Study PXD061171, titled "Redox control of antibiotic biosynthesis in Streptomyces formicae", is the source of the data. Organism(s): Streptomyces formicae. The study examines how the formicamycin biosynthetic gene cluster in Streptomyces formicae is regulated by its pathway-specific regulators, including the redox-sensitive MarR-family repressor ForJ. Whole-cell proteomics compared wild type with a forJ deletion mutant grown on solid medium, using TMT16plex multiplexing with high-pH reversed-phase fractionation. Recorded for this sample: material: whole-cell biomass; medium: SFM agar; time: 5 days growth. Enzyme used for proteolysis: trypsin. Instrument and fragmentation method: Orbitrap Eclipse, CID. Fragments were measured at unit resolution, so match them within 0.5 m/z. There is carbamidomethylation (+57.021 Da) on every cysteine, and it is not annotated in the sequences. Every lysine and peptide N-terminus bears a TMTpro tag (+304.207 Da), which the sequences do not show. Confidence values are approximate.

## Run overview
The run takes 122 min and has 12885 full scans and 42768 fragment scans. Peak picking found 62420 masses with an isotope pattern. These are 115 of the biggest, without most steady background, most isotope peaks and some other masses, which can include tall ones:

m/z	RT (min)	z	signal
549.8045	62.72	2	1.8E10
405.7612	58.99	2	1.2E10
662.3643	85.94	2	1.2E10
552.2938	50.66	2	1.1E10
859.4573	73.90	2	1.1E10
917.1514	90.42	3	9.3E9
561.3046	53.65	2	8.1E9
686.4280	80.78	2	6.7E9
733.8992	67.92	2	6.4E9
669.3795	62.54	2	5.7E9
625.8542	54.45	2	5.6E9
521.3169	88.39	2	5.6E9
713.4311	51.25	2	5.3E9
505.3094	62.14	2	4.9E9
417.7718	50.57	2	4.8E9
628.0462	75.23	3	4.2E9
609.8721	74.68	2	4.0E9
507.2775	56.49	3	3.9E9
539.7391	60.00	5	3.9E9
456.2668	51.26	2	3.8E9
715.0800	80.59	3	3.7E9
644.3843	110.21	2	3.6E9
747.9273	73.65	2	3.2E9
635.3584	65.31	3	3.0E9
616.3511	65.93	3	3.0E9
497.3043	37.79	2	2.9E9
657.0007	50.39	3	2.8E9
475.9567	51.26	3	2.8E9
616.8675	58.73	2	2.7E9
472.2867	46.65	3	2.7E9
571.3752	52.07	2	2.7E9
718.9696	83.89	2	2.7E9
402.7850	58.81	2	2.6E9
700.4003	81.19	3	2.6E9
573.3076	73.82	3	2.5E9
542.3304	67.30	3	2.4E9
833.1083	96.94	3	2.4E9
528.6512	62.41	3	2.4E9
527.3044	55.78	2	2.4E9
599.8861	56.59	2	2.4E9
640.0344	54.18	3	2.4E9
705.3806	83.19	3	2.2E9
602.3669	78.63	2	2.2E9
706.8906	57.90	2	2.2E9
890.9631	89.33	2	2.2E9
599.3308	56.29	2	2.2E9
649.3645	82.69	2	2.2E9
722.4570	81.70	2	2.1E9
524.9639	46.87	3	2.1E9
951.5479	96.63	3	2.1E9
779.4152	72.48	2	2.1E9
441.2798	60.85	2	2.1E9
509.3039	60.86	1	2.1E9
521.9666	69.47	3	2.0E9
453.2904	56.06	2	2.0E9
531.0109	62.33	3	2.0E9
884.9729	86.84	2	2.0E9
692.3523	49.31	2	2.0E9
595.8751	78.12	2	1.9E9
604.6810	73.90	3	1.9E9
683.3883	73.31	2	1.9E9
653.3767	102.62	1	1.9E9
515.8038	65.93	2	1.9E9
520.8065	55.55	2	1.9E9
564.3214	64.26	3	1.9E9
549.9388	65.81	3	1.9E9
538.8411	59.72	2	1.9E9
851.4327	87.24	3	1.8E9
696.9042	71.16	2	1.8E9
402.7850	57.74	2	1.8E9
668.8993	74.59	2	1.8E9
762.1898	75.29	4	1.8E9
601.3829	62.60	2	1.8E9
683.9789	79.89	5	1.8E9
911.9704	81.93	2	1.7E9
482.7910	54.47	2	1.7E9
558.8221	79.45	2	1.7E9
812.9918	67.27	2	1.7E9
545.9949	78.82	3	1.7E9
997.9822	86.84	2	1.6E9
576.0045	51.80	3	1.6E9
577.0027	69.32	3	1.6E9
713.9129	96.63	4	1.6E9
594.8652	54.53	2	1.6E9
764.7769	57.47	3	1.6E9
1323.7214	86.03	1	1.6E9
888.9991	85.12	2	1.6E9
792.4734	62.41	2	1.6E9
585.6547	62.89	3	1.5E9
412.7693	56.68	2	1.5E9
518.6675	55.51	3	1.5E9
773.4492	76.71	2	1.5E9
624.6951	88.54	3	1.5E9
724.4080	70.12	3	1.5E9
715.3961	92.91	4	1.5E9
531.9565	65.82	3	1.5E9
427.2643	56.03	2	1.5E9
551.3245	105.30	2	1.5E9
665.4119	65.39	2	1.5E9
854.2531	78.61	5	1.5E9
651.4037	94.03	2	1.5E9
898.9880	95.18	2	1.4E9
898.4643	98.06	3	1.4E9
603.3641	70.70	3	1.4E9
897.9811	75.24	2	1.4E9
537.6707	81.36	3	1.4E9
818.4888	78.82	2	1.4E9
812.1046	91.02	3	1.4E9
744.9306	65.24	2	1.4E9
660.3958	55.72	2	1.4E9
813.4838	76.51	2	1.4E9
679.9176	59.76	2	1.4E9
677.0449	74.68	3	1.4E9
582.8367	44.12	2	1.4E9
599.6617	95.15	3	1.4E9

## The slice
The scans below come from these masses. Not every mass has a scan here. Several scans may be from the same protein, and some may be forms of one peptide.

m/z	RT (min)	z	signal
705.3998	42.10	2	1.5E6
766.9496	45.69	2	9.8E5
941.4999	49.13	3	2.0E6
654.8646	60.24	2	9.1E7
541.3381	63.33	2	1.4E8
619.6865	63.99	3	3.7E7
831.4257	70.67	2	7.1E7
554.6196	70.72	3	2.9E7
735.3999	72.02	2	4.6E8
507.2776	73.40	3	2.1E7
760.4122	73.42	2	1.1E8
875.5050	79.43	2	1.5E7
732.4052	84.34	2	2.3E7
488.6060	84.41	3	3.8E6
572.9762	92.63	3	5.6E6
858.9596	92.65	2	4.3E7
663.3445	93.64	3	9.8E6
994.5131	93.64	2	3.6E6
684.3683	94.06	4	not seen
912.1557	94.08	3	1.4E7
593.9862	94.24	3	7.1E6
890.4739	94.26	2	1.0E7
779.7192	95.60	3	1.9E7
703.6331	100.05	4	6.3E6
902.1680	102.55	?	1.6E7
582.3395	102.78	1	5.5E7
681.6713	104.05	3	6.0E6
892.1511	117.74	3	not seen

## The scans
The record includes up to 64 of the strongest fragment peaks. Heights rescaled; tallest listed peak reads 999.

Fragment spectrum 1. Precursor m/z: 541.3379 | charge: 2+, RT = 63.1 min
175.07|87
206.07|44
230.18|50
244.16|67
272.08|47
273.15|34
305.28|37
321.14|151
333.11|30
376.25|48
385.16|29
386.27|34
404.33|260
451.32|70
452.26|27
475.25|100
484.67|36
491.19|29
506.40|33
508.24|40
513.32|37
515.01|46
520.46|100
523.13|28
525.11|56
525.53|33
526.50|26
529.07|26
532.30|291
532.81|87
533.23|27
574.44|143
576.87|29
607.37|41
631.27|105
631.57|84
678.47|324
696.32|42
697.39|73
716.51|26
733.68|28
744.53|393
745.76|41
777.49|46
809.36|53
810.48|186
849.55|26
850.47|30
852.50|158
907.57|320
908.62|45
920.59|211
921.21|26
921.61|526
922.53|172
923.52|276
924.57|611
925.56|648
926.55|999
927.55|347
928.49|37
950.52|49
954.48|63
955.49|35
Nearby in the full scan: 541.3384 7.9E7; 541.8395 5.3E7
Annotated peaks:
y1+: 175.07
y2-NH3+: 321.14
a1+: 376.25
b1+: 404.33
y3+: 451.32
y3+ isotope: 452.26
b2+: 475.25
y4+: 508.24
prec-H2O++: 532.30
b3+: 574.44
y5+: 607.37
b4+: 631.57
y6+: 678.47
a5+: 716.51
b5+: 744.53
b6+: 907.57
b6+ isotope: 908.62
Peptide: VAVGLYR, probability 0.99
Source protein: Aminopeptidase N (KY5_2765, A0A291Q8I6)

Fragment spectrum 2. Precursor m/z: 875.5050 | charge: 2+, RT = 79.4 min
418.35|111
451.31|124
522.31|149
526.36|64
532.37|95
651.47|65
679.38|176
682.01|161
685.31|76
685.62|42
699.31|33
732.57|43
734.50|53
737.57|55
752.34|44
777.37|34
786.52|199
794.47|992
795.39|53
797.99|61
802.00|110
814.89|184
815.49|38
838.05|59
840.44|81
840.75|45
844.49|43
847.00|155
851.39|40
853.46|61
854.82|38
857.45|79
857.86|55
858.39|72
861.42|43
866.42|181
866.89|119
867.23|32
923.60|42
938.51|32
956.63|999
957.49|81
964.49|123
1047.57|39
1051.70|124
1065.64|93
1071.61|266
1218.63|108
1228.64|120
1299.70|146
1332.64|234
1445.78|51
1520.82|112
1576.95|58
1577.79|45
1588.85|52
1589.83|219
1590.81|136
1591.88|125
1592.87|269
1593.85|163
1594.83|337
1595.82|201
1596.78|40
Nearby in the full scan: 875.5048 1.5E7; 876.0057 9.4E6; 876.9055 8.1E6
Annotated peaks:
b1+: 418.35
y1+: 451.31
y2+: 522.31
b2+: 532.37
a3+: 651.47
b3+: 679.38
y3+: 685.31
b4-NH3+: 777.37
y4+: 786.52
b4+: 794.47
b4+ isotope: 795.39
b5+: 851.39
prec-H2O++: 866.42
y6-H2O+: 938.51
y6+: 956.63
y6+ isotope: 957.49
b6+: 964.49
b7-H2O+: 1047.57
b7+: 1065.64
y7+: 1071.61
y8+: 1218.63
b8+: 1228.64
b9+: 1299.70
y9+: 1332.64
Peptide: LNFDGITYAK, probability 0.99
Source protein: Aminopeptidase N (KY5_2765, A0A291Q8I6)

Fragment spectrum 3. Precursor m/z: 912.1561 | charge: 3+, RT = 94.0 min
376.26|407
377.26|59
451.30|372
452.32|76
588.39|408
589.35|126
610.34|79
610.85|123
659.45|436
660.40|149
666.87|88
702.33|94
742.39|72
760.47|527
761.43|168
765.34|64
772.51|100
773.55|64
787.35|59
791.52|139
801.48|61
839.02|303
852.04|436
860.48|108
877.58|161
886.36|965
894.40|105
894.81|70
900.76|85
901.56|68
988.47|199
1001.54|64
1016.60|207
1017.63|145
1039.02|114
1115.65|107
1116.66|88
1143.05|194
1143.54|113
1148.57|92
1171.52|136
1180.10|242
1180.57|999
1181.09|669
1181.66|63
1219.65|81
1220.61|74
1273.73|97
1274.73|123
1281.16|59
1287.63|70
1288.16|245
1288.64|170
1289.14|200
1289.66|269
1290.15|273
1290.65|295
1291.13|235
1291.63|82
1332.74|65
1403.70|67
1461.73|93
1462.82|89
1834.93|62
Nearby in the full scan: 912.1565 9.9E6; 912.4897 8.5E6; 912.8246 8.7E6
Annotated peaks:
b1+: 376.26
b1+ isotope: 377.26
y1+: 451.30
y1+ isotope: 452.32
y2+: 588.39
y2+ isotope: 589.35
b10++: 610.34
y3+: 659.45
y3+ isotope: 660.40
b11++: 666.87
y10++: 702.33
b5-H2O+: 742.39
b5+: 760.47
b5+ isotope: 761.43
y4+: 772.51
y4+ isotope: 773.55
y20+++: 787.35
b14-H2O++: 801.48
y16++: 988.47
b8+: 1001.54
y6+: 1016.60
y6+ isotope: 1017.63
b18++ or y17++: 1039.02
y7+: 1115.65
y7+ isotope: 1116.66
b20++: 1143.05
b9+: 1148.57
y20++: 1180.57
b10+: 1219.65
b10+ isotope: 1220.61
y9+: 1273.73
b11+: 1332.74
b12+: 1461.73
b12+ isotope: 1462.82
Peptide: APGETPGSFALESAVDELAHK, probability 0.99
Source protein: Periplasmic aromatic aldehyde oxidoreductase, molybdenum binding subunit YagR (KY5_0465c, A0A291Q1S9)

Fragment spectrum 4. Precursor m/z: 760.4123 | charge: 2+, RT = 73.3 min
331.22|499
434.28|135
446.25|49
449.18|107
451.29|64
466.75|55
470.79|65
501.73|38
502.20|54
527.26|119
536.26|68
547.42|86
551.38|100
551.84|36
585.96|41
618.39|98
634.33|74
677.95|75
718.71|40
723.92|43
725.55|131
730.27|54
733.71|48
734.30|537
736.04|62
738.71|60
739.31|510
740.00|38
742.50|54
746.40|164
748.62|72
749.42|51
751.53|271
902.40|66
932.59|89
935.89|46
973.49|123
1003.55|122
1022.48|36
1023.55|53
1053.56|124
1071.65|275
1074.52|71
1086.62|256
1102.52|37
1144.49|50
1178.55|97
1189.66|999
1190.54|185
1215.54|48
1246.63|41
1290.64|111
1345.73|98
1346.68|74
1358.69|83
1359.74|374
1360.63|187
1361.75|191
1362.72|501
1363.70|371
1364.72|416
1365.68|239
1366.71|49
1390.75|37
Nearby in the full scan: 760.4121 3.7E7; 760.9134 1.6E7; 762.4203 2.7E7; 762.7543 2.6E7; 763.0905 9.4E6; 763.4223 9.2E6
Annotated peaks:
y3+: 331.22
b1+: 434.28
y4+: 446.25
b2+: 547.42
b3+: 618.39
b4+: 746.40
prec-H2O++: 751.53
y8+: 902.40
b5+: 932.59
y9+: 973.49
b6+: 1003.55
b7+: 1074.52
y10+: 1086.62
b8+: 1189.66
b8+ isotope: 1190.54
b9+: 1246.63
b10+: 1345.73
b10+ isotope: 1346.68
Peptide: ELAQWAADGVR, probability 0.99
Source protein: Ribosomal RNA small subunit methyltransferase I (rsmI, A0A291Q9S1)

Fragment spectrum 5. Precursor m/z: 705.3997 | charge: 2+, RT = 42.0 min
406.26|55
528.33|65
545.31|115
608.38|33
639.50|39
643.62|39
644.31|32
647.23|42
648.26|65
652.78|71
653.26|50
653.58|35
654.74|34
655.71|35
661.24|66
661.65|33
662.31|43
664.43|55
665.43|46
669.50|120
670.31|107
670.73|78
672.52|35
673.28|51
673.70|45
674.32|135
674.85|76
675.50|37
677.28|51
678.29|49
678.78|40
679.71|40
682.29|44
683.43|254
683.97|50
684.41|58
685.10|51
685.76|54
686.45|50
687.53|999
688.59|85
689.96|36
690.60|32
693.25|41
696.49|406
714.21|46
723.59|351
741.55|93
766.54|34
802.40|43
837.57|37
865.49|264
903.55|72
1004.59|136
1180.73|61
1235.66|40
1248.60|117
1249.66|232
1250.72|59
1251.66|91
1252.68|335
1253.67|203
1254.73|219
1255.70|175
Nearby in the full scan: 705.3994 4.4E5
Annotated peaks:
b1+: 406.26
y5-NH3+: 528.33
y5+: 545.31
b3+: 608.38
y6+: 644.31
y7-H2O+: 683.43
prec-H2O++: 696.49
b5+: 766.54
y8+: 802.40
a6+: 837.57
b6+: 865.49
y9+: 903.55
y10+: 1004.59
b10+: 1235.66
Peptide: TTTTGVPTATR, probability 0.99
Source protein: Periplasmic aromatic aldehyde oxidoreductase, molybdenum binding subunit YagR (KY5_0465c, A0A291Q1S9)

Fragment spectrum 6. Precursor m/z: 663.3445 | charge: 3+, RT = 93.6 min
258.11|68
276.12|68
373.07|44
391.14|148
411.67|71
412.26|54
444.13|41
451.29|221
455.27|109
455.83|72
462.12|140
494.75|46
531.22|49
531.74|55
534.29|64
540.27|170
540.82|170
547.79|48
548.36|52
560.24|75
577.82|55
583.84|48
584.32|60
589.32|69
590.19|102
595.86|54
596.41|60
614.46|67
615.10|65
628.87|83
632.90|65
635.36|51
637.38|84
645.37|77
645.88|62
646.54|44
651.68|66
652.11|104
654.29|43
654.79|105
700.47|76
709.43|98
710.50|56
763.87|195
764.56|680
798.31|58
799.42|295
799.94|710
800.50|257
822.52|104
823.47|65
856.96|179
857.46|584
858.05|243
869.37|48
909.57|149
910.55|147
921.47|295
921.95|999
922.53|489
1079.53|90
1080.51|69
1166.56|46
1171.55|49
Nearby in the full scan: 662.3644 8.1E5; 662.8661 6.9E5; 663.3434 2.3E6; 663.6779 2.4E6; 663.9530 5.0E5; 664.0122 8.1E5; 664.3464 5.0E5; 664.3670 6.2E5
Annotated peaks:
y2-H2O+: 258.11
y2+: 276.12
y3-H2O+: 373.07
y3+: 391.14
y4-H2O+: 444.13
b5++: 455.27
y4+: 462.12
a2+: 534.29
y11++: 540.27
y12++: 583.84
y6+: 590.19
b8++: 595.86
b3+: 709.43
b3+ isotope: 710.50
b12++: 763.87
y8+: 798.31
b13++: 799.94
b4+: 822.52
b4+ isotope: 823.47
b14++: 856.96
y9+: 869.37
b5+: 909.57
b15++: 921.95
y11+: 1079.53
y11+ isotope: 1080.51
y12+: 1166.56
Peptide: WAFLSPLAAHGAADEQ, probability 0.99
Source protein: Aminopeptidase N (KY5_2765, A0A291Q8I6)

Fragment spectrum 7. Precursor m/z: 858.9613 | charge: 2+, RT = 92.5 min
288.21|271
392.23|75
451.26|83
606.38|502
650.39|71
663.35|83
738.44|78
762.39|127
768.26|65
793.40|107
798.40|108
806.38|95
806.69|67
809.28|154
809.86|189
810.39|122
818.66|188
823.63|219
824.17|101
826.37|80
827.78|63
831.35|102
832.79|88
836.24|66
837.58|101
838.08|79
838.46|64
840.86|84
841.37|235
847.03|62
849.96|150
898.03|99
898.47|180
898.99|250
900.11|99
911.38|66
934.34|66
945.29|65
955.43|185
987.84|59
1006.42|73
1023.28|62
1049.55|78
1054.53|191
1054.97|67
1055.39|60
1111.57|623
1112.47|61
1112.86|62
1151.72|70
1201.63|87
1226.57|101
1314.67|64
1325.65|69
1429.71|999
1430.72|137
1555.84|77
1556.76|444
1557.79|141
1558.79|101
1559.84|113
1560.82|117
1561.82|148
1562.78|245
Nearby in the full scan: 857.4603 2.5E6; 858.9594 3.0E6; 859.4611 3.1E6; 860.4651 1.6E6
Annotated peaks:
y2+: 288.21
b1+: 392.23
b3+: 606.38
y5+ or b4+: 663.35
y6+: 762.39
a5+: 798.40
b5+: 826.37
prec-H2O++: 849.96
b6+: 955.43
y8+ or b7+: 1054.53
y9+: 1111.57
y9+ isotope: 1112.47
b8+: 1201.63
y10+: 1226.57
b9+: 1314.67
y11+: 1325.65
b10+: 1429.71
b10+ isotope: 1430.72
Peptide: SVDGYEVFLDLR, probability 0.99
Source protein: Aminopeptidase N (KY5_2765, A0A291Q8I6)

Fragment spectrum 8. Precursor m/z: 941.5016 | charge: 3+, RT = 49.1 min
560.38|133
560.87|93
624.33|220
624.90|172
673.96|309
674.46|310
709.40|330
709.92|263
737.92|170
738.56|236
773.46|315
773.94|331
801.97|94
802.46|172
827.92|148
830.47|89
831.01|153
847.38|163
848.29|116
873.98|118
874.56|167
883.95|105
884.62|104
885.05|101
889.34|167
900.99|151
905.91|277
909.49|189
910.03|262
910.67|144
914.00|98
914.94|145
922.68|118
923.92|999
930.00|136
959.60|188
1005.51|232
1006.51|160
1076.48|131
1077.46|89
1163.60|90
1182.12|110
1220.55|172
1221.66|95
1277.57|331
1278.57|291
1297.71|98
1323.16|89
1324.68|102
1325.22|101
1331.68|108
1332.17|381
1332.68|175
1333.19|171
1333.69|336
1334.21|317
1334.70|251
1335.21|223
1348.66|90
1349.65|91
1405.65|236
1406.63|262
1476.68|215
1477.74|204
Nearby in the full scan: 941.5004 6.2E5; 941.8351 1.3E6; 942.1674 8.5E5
Annotated peaks:
b5++: 560.38
b7++: 673.96
b8++: 709.40
b9++: 737.92
b10++: 773.94
b11++: 801.97
b12++ or y9-NH3+: 830.47
y9+: 847.38
b13++: 873.98
b14++: 909.49
y11+: 1005.51
y11+ isotope: 1006.51
y12+: 1076.48
y12+ isotope: 1077.46
y13+: 1163.60
b20++: 1182.12
y14+: 1220.55
y14+ isotope: 1221.66
y15+: 1277.57
y15+ isotope: 1278.57
b24++: 1324.68
y16+: 1348.66
y16+ isotope: 1349.65
y17+: 1405.65
y18+: 1476.68
y18+ isotope: 1477.74
Peptide: GKPVEQVAGAGGSAGTGAEESAGAR, probability 0.99
Source protein: Putative two-component system response regulator (KY5_2103c, A0A291Q5W1)

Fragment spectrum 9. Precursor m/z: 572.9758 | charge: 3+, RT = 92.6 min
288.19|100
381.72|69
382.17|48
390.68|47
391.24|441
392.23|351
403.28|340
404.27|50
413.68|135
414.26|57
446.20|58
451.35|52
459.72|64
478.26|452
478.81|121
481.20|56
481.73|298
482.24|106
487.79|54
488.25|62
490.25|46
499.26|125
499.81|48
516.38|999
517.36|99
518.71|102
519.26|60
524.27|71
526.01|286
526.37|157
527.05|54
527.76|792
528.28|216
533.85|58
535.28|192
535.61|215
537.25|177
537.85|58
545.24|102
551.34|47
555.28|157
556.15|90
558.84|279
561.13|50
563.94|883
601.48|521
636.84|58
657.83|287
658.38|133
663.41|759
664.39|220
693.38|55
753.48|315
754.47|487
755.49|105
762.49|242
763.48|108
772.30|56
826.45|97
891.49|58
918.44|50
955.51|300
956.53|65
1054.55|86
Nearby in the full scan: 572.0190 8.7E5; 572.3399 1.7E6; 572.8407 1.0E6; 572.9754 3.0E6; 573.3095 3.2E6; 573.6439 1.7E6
The same neutral mass as scan 7, at another charge and at about the same time. The peaks in common include scan 7's b5+, b6+, y2+ and y6+.
Annotated peaks:
y2+: 288.19
y6++: 381.72
y3+: 403.28
y3+ isotope: 404.27
y7++: 446.20
b6++: 478.26
y4-NH3+: 499.26
y4+: 516.38
y4+ isotope: 517.36
b7-H2O++ or y8-H2O++: 518.71
b7++ or y8++: 527.76
b8++: 601.48
b9++: 657.83
y5+ or b4+: 663.41
y6+: 762.49
y6+ isotope: 763.48
b5+: 826.45
y7+: 891.49
b6+: 955.51
b6+ isotope: 956.53
y8+ or b7+: 1054.55
Peptide: SVDGYEVFLDLR, probability 0.99
Source protein: Aminopeptidase N (KY5_2765, A0A291Q8I6)

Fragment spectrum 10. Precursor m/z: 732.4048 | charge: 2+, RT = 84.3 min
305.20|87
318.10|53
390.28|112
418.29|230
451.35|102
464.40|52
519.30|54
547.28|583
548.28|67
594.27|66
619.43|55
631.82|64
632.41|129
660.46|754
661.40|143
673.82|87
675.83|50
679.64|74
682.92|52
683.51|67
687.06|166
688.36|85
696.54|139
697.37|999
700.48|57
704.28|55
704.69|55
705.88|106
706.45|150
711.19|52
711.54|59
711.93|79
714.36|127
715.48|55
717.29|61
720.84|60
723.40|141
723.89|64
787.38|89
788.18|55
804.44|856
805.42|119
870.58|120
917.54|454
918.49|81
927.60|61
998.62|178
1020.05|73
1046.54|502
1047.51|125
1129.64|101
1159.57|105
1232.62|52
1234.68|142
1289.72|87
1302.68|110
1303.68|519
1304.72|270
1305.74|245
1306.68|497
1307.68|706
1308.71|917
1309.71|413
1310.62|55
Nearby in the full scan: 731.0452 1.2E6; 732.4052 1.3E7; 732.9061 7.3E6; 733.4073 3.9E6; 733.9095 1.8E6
Annotated peaks:
y2-NH3+: 318.10
a1+: 390.28
b1+: 418.29
b2+: 547.28
b2+ isotope: 548.28
y5+: 594.27
a3+: 632.41
b3+: 660.46
b3+ isotope: 661.40
prec-H2O++: 723.40
y7-NH3+: 787.38
y7-NH3+ isotope: 788.18
y7+: 804.44
y7+ isotope: 805.42
b5+: 870.58
y8+: 917.54
y8+ isotope: 918.49
b6+: 927.60
b7+: 998.62
y9+: 1046.54
y9+ isotope: 1047.51
b8+: 1129.64
b9+: 1289.72
Peptide: LEIPLGAMCR, probability 0.99
Source protein: Aminopeptidase N (KY5_2765, A0A291Q8I6)

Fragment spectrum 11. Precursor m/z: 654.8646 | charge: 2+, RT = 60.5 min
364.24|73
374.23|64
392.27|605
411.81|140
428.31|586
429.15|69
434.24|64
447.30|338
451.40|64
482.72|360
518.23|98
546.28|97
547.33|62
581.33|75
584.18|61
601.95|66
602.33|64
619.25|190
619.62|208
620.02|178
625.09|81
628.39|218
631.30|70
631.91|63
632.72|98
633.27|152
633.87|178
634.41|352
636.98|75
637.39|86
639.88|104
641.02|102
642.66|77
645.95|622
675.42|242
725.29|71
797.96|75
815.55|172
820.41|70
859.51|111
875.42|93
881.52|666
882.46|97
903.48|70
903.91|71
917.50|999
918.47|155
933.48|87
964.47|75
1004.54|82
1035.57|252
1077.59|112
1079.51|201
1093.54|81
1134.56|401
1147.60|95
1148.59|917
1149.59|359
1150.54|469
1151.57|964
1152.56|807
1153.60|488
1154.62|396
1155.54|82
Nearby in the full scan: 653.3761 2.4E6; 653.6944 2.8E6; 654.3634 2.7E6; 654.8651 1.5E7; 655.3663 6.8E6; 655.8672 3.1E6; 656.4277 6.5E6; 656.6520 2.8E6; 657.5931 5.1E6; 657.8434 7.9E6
Annotated peaks:
a1+: 364.24
b1+: 392.27
b3+: 546.28
y6+: 634.41
prec-H2O++: 645.95
b4+: 675.42
y8+: 820.41
b6-H2O+: 875.42
y9+: 917.50
y9+ isotope: 918.47
b7+: 964.47
b8+: 1035.57
b9+: 1134.56
Peptide: SPGEFAAAVR, probability 0.99
Source protein: C1 regulatory protein (KY5_2954, A0A291Q8L7)

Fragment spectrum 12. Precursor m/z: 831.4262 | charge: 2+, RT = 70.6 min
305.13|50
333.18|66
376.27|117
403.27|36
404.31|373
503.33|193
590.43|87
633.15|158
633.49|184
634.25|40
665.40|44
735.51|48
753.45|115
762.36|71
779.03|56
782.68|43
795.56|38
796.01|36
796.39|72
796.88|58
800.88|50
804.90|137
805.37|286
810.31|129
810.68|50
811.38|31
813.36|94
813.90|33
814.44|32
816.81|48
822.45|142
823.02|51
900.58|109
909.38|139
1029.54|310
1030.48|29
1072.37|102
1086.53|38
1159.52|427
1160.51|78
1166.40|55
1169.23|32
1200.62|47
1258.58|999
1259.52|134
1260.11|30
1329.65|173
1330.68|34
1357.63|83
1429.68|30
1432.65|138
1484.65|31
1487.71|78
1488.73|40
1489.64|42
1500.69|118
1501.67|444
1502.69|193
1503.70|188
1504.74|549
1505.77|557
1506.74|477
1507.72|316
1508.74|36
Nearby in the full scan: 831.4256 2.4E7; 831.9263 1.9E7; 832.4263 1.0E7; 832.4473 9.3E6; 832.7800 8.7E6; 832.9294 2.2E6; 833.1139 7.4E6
Annotated peaks:
y3+: 333.18
a1+: 376.27
b1+: 404.31
b2+: 503.33
b3+: 590.43
y6+: 633.15
b4-H2O+: 735.51
b4+: 753.45
y7+: 762.36
prec-H2O++: 822.45
b5+: 900.58
y8+: 909.38
b6+: 1029.54
b6+ isotope: 1030.48
y9+: 1072.37
b7+: 1086.53
y10+: 1159.52
y10+ isotope: 1160.51
b8+: 1200.62
y11+: 1258.58
y11+ isotope: 1259.52
b9+: 1329.65
b9+ isotope: 1330.68
b11+: 1487.71
b11+ isotope: 1488.73
Peptide: VVSYFEGNESAR, probability 0.99
Source protein: Ribosomal RNA small subunit methyltransferase I (rsmI, A0A291Q9S1)

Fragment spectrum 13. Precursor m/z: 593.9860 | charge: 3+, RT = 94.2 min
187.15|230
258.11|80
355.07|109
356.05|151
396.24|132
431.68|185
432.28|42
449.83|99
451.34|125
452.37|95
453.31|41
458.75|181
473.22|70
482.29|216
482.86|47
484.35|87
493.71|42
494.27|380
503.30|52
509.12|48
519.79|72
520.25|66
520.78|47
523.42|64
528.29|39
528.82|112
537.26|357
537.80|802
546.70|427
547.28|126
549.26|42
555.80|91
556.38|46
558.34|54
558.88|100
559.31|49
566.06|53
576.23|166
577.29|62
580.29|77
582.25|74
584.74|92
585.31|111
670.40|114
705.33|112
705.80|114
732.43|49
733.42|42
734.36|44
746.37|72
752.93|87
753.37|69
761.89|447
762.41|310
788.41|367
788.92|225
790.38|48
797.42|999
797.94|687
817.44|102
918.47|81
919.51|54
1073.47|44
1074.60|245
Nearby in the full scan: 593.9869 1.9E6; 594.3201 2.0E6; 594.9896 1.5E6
Annotated peaks:
y2+: 187.15
y3+: 258.11
b6++: 396.24
b8-H2O++: 473.22
b8++: 482.29
y5+: 484.35
b9-H2O++: 546.70
b9++: 555.80
y7+: 670.40
b12++: 705.80
b13-H2O++: 752.93
b13++: 761.89
b14-H2O++: 788.41
b14++: 797.42
y8+: 817.44
y9+: 918.47
y9+ isotope: 919.51
Peptide: SAEAGAATFADLIAPA, probability 0.90
Source protein: Aminopeptidase N (KY5_2765, A0A291Q8I6)

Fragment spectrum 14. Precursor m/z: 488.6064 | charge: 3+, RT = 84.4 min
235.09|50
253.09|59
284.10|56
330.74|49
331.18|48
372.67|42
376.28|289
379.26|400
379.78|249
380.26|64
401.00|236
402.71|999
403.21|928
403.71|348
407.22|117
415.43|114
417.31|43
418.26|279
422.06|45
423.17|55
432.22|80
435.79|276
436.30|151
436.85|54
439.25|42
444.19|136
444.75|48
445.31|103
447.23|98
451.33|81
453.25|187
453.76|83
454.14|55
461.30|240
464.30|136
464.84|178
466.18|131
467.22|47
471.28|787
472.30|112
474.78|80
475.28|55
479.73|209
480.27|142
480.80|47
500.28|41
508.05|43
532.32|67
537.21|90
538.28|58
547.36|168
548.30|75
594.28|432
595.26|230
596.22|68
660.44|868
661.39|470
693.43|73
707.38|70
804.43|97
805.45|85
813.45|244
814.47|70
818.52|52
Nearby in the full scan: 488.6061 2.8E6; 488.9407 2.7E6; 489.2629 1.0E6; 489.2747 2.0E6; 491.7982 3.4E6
The same neutral mass as scan 10, at another charge and at about the same time. The peaks in common include that scan's b1+, b2+, b3+, y5+ and y7+.
Annotated peaks:
b4++: 379.26
y7++: 402.71
b1+: 418.26
b5++: 435.79
b6++: 464.30
y3+: 466.18
y3+ isotope: 467.22
y4+: 537.21
b2+: 547.36
b2+ isotope: 548.30
y5+: 594.28
b3+: 660.44
b3+ isotope: 661.39
y6+: 707.38
y7+: 804.43
Peptide: LEIPLGAMCR, probability 0.99
Source protein: Aminopeptidase N (KY5_2765, A0A291Q8I6)

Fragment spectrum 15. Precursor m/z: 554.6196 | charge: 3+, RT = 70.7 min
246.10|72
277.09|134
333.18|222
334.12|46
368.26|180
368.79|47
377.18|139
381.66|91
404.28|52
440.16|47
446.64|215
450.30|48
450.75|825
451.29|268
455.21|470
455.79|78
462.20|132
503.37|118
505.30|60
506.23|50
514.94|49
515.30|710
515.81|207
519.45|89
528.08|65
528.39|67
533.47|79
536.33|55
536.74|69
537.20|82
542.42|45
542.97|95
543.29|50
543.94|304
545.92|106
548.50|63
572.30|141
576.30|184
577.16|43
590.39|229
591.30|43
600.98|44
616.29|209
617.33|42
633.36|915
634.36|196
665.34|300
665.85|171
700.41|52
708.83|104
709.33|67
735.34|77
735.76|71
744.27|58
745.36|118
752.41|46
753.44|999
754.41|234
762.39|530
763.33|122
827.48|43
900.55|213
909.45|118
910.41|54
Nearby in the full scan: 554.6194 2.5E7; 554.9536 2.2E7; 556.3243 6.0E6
Same neutral mass as scan 12, at another charge and at about the same time. Shared peaks include that scan's b2+, b3+, b4+, b5+, y3+, y6+, y7+ and y8+.
Annotated peaks:
y2+: 246.10
y3+: 333.18
y7++: 381.66
b1+: 404.28
b5++: 450.75
y8++: 455.21
y4+: 462.20
b2+: 503.37
b6++: 515.30
y9++: 537.20
b7++: 543.94
y5+: 576.30
y5+ isotope: 577.16
b3+: 590.39
b3+ isotope: 591.30
b8++: 600.98
y6-NH3+: 616.29
y6-NH3+ isotope: 617.33
y6+: 633.36
y6+ isotope: 634.36
b9++: 665.34
b10++: 708.83
y7-NH3+: 745.36
b4+: 753.44
b4+ isotope: 754.41
y7+: 762.39
y7+ isotope: 763.33
b5+: 900.55
y8+: 909.45
y8+ isotope: 910.41
Peptide: VVSYFEGNESAR, probability 0.99
Source protein: Ribosomal RNA small subunit methyltransferase I (rsmI, A0A291Q9S1)

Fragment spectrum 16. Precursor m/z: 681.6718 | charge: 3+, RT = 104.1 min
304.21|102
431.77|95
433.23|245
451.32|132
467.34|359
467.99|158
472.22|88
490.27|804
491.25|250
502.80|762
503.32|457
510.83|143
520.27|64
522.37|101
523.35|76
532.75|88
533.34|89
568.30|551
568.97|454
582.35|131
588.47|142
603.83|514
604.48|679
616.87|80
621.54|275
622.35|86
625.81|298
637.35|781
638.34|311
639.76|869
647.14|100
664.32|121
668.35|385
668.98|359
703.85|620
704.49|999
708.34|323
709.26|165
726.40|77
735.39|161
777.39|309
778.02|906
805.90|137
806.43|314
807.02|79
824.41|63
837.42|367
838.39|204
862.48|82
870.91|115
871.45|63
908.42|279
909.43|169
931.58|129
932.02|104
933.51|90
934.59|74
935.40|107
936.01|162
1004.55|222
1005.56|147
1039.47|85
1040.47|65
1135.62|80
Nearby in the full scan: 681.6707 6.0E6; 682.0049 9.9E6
Annotated peaks:
y2+: 304.21
y3+: 433.23
y4-H2O+: 472.22
y4+: 490.27
y4+ isotope: 491.25
y9++: 520.27
b2+: 533.34
b8++: 568.30
y11-H2O++: 582.35
b9++: 603.83
y5+: 637.35
y5+ isotope: 638.34
b10++: 668.35
b11++: 703.85
y6+: 708.34
y6+ isotope: 709.26
b12++: 777.39
b13++: 805.90
y7+: 837.42
y7+ isotope: 838.39
b5+: 862.48
y8+: 908.42
y8+ isotope: 909.43
b6+: 933.51
b7+: 1004.55
b7+ isotope: 1005.56
y9+: 1039.47
y9+ isotope: 1040.47
b8+: 1135.62
Peptide: IDDTLAAMAEAFGEER, probability 0.99
Source protein: Ribosomal RNA small subunit methyltransferase I (rsmI, A0A291Q9S1)

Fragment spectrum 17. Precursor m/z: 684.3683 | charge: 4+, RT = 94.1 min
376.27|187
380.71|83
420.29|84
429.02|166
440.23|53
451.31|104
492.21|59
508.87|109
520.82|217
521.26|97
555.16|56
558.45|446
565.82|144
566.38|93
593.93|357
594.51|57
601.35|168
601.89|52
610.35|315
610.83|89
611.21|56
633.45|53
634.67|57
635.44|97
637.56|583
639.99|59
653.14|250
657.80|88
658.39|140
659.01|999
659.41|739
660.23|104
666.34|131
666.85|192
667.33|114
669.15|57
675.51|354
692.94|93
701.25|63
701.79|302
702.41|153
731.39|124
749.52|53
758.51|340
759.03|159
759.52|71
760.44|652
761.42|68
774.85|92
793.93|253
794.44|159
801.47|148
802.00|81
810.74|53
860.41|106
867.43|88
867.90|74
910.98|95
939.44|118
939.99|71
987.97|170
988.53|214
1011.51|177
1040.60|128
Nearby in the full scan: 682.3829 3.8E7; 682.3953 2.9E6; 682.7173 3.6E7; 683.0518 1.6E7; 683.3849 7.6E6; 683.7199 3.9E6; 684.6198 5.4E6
The same neutral mass as scan 3, at another charge and at about the same time. The peaks in common include scan 3's b1+, b5+, b10++, b11++ and y1+.
Annotated peaks:
b1+: 376.27
y1+: 451.31
y6++: 508.87
y7++: 558.45
y8++: 593.93
b10-H2O++: 601.35
b10++: 610.35
y9++: 637.56
y16+++: 659.01
y3+ or b4+: 659.41
b11++: 666.85
y10++: 701.79
b12++: 731.39
y11-H2O++: 749.52
y11++: 758.51
b5+: 760.44
b5+ isotope: 761.42
b13++: 774.85
y12++: 793.93
b14-H2O++: 801.47
b15++: 860.41
y13++: 867.43
y14++: 910.98
y15++: 939.44
y16++: 987.97
Peptide: APGETPGSFALESAVDELAHK, probability 0.99
Source protein: Periplasmic aromatic aldehyde oxidoreductase, molybdenum binding subunit YagR (KY5_0465c, A0A291Q1S9)

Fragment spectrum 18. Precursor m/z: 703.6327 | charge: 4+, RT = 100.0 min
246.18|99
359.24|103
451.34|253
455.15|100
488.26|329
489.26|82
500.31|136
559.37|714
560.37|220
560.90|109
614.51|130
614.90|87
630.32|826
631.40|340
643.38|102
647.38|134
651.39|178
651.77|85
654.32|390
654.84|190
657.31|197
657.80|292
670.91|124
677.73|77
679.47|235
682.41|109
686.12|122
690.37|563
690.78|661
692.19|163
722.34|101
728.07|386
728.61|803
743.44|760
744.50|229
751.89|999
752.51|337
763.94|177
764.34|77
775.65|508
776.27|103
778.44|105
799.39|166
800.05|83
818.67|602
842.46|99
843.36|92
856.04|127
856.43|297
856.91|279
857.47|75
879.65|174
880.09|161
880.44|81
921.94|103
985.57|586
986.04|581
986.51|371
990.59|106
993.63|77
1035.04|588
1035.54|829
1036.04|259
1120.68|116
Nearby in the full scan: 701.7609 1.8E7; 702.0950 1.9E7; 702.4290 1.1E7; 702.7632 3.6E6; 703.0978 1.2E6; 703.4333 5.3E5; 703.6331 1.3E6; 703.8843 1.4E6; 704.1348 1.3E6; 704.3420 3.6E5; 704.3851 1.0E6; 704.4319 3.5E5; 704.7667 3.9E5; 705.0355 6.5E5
Against scan 6, this peptide measures about 823.49 Da heavier. Recurring here: that scan's b12++, b14++ and b15++.
Annotated peaks:
y2+: 246.18
y3+: 359.24
y4+: 488.26
y4+ isotope: 489.26
y5+: 559.37
y5+ isotope: 560.37
y6+: 630.32
y6+ isotope: 631.40
y12++: 643.38
b11++: 728.61
y7+: 743.44
y7+ isotope: 744.50
b12++: 763.94
y15++: 775.65
b13++: 799.39
y8+: 842.46
b14++: 856.91
b15++: 921.94
b16++: 985.57
b17++: 1035.54
Peptide: WAFLSPLAAHGAADEQVIAAELAR, probability 0.99
Source protein: Aminopeptidase N (KY5_2765, A0A291Q8I6)

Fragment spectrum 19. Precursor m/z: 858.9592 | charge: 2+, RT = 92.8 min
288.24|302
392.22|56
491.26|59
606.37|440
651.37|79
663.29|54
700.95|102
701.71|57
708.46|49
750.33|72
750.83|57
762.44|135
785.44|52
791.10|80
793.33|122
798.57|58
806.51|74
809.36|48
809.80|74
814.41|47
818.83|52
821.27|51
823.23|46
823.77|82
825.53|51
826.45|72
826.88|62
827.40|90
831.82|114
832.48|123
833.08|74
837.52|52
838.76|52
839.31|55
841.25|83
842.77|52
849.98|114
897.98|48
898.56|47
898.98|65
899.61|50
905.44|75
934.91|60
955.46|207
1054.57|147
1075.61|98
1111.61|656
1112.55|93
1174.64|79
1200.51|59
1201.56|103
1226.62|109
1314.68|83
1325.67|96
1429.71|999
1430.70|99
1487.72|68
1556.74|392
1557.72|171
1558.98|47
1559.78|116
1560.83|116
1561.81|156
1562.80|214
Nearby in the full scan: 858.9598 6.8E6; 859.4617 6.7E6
Same neutral mass as scan 9, at another charge and at about the same time. Shared peaks include scan 9's b5+, b6+, y2+ and y6+.
Annotated peaks:
y2+: 288.24
b1+: 392.22
b2+: 491.26
b3+: 606.37
y6+: 762.44
a5+: 798.57
b5+: 826.45
prec-H2O++: 849.98
b6+: 955.46
y8+ or b7+: 1054.57
y9+: 1111.61
y9+ isotope: 1112.55
b8+: 1201.56
y10+: 1226.62
b9+: 1314.68
y11+: 1325.67
b10+: 1429.71
b10+ isotope: 1430.70
Peptide: SVDGYEVFLDLR, probability 0.99
Source protein: Aminopeptidase N (KY5_2765, A0A291Q8I6)

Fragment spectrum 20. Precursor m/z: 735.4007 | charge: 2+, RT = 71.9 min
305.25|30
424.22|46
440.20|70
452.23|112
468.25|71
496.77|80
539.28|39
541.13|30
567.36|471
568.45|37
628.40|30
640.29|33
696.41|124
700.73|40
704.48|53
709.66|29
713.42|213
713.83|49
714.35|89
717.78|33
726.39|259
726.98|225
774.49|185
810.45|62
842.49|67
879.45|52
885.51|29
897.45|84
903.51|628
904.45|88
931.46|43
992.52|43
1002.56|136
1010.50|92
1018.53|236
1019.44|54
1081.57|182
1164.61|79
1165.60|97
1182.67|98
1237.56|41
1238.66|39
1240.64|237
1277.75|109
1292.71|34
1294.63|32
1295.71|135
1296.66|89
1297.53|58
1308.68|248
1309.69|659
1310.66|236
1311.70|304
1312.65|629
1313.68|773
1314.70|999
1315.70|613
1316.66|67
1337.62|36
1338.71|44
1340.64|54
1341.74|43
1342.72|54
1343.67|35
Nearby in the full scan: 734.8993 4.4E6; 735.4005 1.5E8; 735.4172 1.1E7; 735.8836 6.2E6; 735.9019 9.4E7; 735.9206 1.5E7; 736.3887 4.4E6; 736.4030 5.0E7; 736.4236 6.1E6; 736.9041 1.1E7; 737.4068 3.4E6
Annotated peaks:
a1+: 424.22
b1+ or y8++: 452.23
a2+: 539.28
b2+: 567.36
b2+ isotope: 568.45
b3+: 696.41
prec-H2O++: 726.39
y7+: 774.49
b4+: 810.45
b5-H2O+: 879.45
y8-H2O+: 885.51
b5+: 897.45
y8+: 903.51
y8+ isotope: 904.45
b6-H2O+: 992.52
b6+: 1010.50
y9+: 1018.53
y9+ isotope: 1019.44
b7+: 1081.57
b8-H2O+: 1164.61
b8-NH3+: 1165.60
b8+: 1182.67
b9-H2O+: 1277.75
b9+: 1295.71
b9+ isotope: 1296.66
Peptide: FDENSLATLR, probability 0.99
Source protein: Aminopeptidase N (KY5_2765, A0A291Q8I6)

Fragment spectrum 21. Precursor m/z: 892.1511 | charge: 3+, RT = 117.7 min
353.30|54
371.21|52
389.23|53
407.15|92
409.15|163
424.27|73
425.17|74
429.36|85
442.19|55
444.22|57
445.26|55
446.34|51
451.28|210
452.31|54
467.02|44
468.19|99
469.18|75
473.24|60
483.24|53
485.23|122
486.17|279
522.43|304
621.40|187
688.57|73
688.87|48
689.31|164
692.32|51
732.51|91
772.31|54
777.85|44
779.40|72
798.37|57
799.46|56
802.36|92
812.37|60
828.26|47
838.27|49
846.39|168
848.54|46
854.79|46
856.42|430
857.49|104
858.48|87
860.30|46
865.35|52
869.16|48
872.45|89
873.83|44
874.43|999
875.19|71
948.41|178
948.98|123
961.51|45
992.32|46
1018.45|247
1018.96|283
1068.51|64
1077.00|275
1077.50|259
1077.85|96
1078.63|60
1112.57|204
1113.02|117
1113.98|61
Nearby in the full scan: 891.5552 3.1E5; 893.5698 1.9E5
Annotated peaks: no assignments
Peptide: none found

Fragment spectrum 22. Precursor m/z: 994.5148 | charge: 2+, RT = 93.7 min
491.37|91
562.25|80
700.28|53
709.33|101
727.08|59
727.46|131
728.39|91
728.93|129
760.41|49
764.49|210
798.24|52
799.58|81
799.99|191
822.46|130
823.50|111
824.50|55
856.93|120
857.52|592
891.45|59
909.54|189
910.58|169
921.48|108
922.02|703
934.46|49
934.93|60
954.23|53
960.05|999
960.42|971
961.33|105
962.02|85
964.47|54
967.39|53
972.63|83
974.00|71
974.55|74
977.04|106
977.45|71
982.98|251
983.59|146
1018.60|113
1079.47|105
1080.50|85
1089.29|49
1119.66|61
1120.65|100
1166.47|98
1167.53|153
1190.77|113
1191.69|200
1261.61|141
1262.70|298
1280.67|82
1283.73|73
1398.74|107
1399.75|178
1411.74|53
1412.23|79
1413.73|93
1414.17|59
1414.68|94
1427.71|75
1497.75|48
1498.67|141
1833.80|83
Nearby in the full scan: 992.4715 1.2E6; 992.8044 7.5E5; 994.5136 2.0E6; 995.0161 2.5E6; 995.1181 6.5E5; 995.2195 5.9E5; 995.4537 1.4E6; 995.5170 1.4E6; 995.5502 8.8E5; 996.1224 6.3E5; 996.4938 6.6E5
The same neutral mass as scan 6, in a different charge state and at about the same time. The peaks in common include that scan's b4+, b5+, b13++, b14++, b15++, y8+, y11+ and y12+.
Annotated peaks:
b1+: 491.37
b2+: 562.25
b3+: 709.33
y7+: 727.46
y8+: 798.24
b13++: 799.58
b4+: 822.46
b14++: 856.93
b5-H2O+: 891.45
b5+: 909.54
b15++: 921.48
y10-H2O+: 964.47
y11+: 1079.47
y11+ isotope: 1080.50
b7+: 1119.66
y12+: 1166.47
b8+: 1190.77
b9+ or y13-H2O+: 1261.61
b10+: 1398.74
a11+: 1427.71
y15+: 1497.75
Peptide: WAFLSPLAAHGAADEQ, probability 0.99
Source protein: Aminopeptidase N (KY5_2765, A0A291Q8I6)

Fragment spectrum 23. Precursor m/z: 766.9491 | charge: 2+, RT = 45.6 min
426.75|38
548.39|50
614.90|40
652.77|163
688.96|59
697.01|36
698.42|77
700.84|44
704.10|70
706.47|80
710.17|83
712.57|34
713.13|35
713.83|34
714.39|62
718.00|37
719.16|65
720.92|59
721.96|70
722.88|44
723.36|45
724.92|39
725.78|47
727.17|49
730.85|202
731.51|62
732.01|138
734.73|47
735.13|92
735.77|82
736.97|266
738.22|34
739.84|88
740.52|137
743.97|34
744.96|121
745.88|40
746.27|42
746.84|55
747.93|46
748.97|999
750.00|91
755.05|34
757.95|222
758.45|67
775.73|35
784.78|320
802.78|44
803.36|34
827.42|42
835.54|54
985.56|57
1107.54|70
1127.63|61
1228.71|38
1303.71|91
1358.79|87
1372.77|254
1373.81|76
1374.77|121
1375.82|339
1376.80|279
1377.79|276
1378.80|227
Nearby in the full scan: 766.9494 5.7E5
Annotated peaks:
b3+: 698.42
y3+: 706.47
prec-H2O++: 757.95
b4+: 827.42
y4+: 835.54
y6+: 1127.63
b6+: 1358.79
Peptide: TYEEVKR, probability 0.90
Source protein: Ribosomal RNA small subunit methyltransferase I (rsmI, A0A291Q9S1)

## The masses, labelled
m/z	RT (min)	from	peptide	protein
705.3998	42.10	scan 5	TTTTGVPTATR	Periplasmic aromatic aldehyde oxidoreductase, molybdenum binding subunit YagR (A0A291Q1S9)
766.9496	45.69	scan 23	TYEEVKR	rsmI
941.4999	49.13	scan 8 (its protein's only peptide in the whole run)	GKPVEQVAGAGGSAGTGAEESAGAR	Putative two-component system response regulator (A0A291Q5W1) (rests on one peptide)
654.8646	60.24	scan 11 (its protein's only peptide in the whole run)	SPGEFAAAVR	C1 regulatory protein (A0A291Q8L7) (rests on one peptide)
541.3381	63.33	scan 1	VAVGLYR	Aminopeptidase N (A0A291Q8I6)
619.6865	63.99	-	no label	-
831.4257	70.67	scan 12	VVSYFEGNESAR	rsmI
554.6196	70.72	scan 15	VVSYFEGNESAR	rsmI
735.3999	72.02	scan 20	FDENSLATLR	Aminopeptidase N (A0A291Q8I6)
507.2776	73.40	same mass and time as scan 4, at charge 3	ELAQWAADGVR	rsmI
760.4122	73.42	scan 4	ELAQWAADGVR	rsmI
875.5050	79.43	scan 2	LNFDGITYAK	Aminopeptidase N (A0A291Q8I6)
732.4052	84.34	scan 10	LEIPLGAMCR	Aminopeptidase N (A0A291Q8I6)
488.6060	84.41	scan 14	LEIPLGAMCR	Aminopeptidase N (A0A291Q8I6)
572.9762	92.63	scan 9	SVDGYEVFLDLR	Aminopeptidase N (A0A291Q8I6)
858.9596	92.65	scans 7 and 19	SVDGYEVFLDLR	Aminopeptidase N (A0A291Q8I6)
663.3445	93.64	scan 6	WAFLSPLAAHGAADEQ	Aminopeptidase N (A0A291Q8I6)
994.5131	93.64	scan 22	WAFLSPLAAHGAADEQ	Aminopeptidase N (A0A291Q8I6)
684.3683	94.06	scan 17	APGETPGSFALESAVDELAHK	Periplasmic aromatic aldehyde oxidoreductase, molybdenum binding subunit YagR (A0A291Q1S9)
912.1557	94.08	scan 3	APGETPGSFALESAVDELAHK	Periplasmic aromatic aldehyde oxidoreductase, molybdenum binding subunit YagR (A0A291Q1S9)
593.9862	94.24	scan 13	SAEAGAATFADLIAPA	Aminopeptidase N (A0A291Q8I6)
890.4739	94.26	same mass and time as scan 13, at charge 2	SAEAGAATFADLIAPA	Aminopeptidase N (A0A291Q8I6)
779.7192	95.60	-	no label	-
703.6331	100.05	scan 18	WAFLSPLAAHGAADEQVIAAELAR	Aminopeptidase N (A0A291Q8I6)
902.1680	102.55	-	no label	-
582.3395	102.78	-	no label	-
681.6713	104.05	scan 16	IDDTLAAMAEAFGEER	rsmI
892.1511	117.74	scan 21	no label	-

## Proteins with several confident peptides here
- Scans 1, 2, 6, 7, 9, 10, 13, 14, 18, 19, 20 and 22: 8 peptides of Aminopeptidase N (KY5_2765, A0A291Q8I6). These scans cover residues 19-30, 53-68, 216-225, 385-394, 493-499, 549-558 and 694-717 of its 857 residues.
- Scans 3, 5 and 17: 2 peptides of Periplasmic aromatic aldehyde oxidoreductase, molybdenum binding subunit YagR (KY5_0465c, A0A291Q1S9). These scans cover residues 2-12 and 355-375 of its 713 residues.
- Scans 4, 12, 15, 16 and 23: 4 peptides of Ribosomal RNA small subunit methyltransferase I (rsmI, A0A291Q9S1). These scans cover residues 61-72, 174-189, 200-206 and 211-221 of its 298 residues.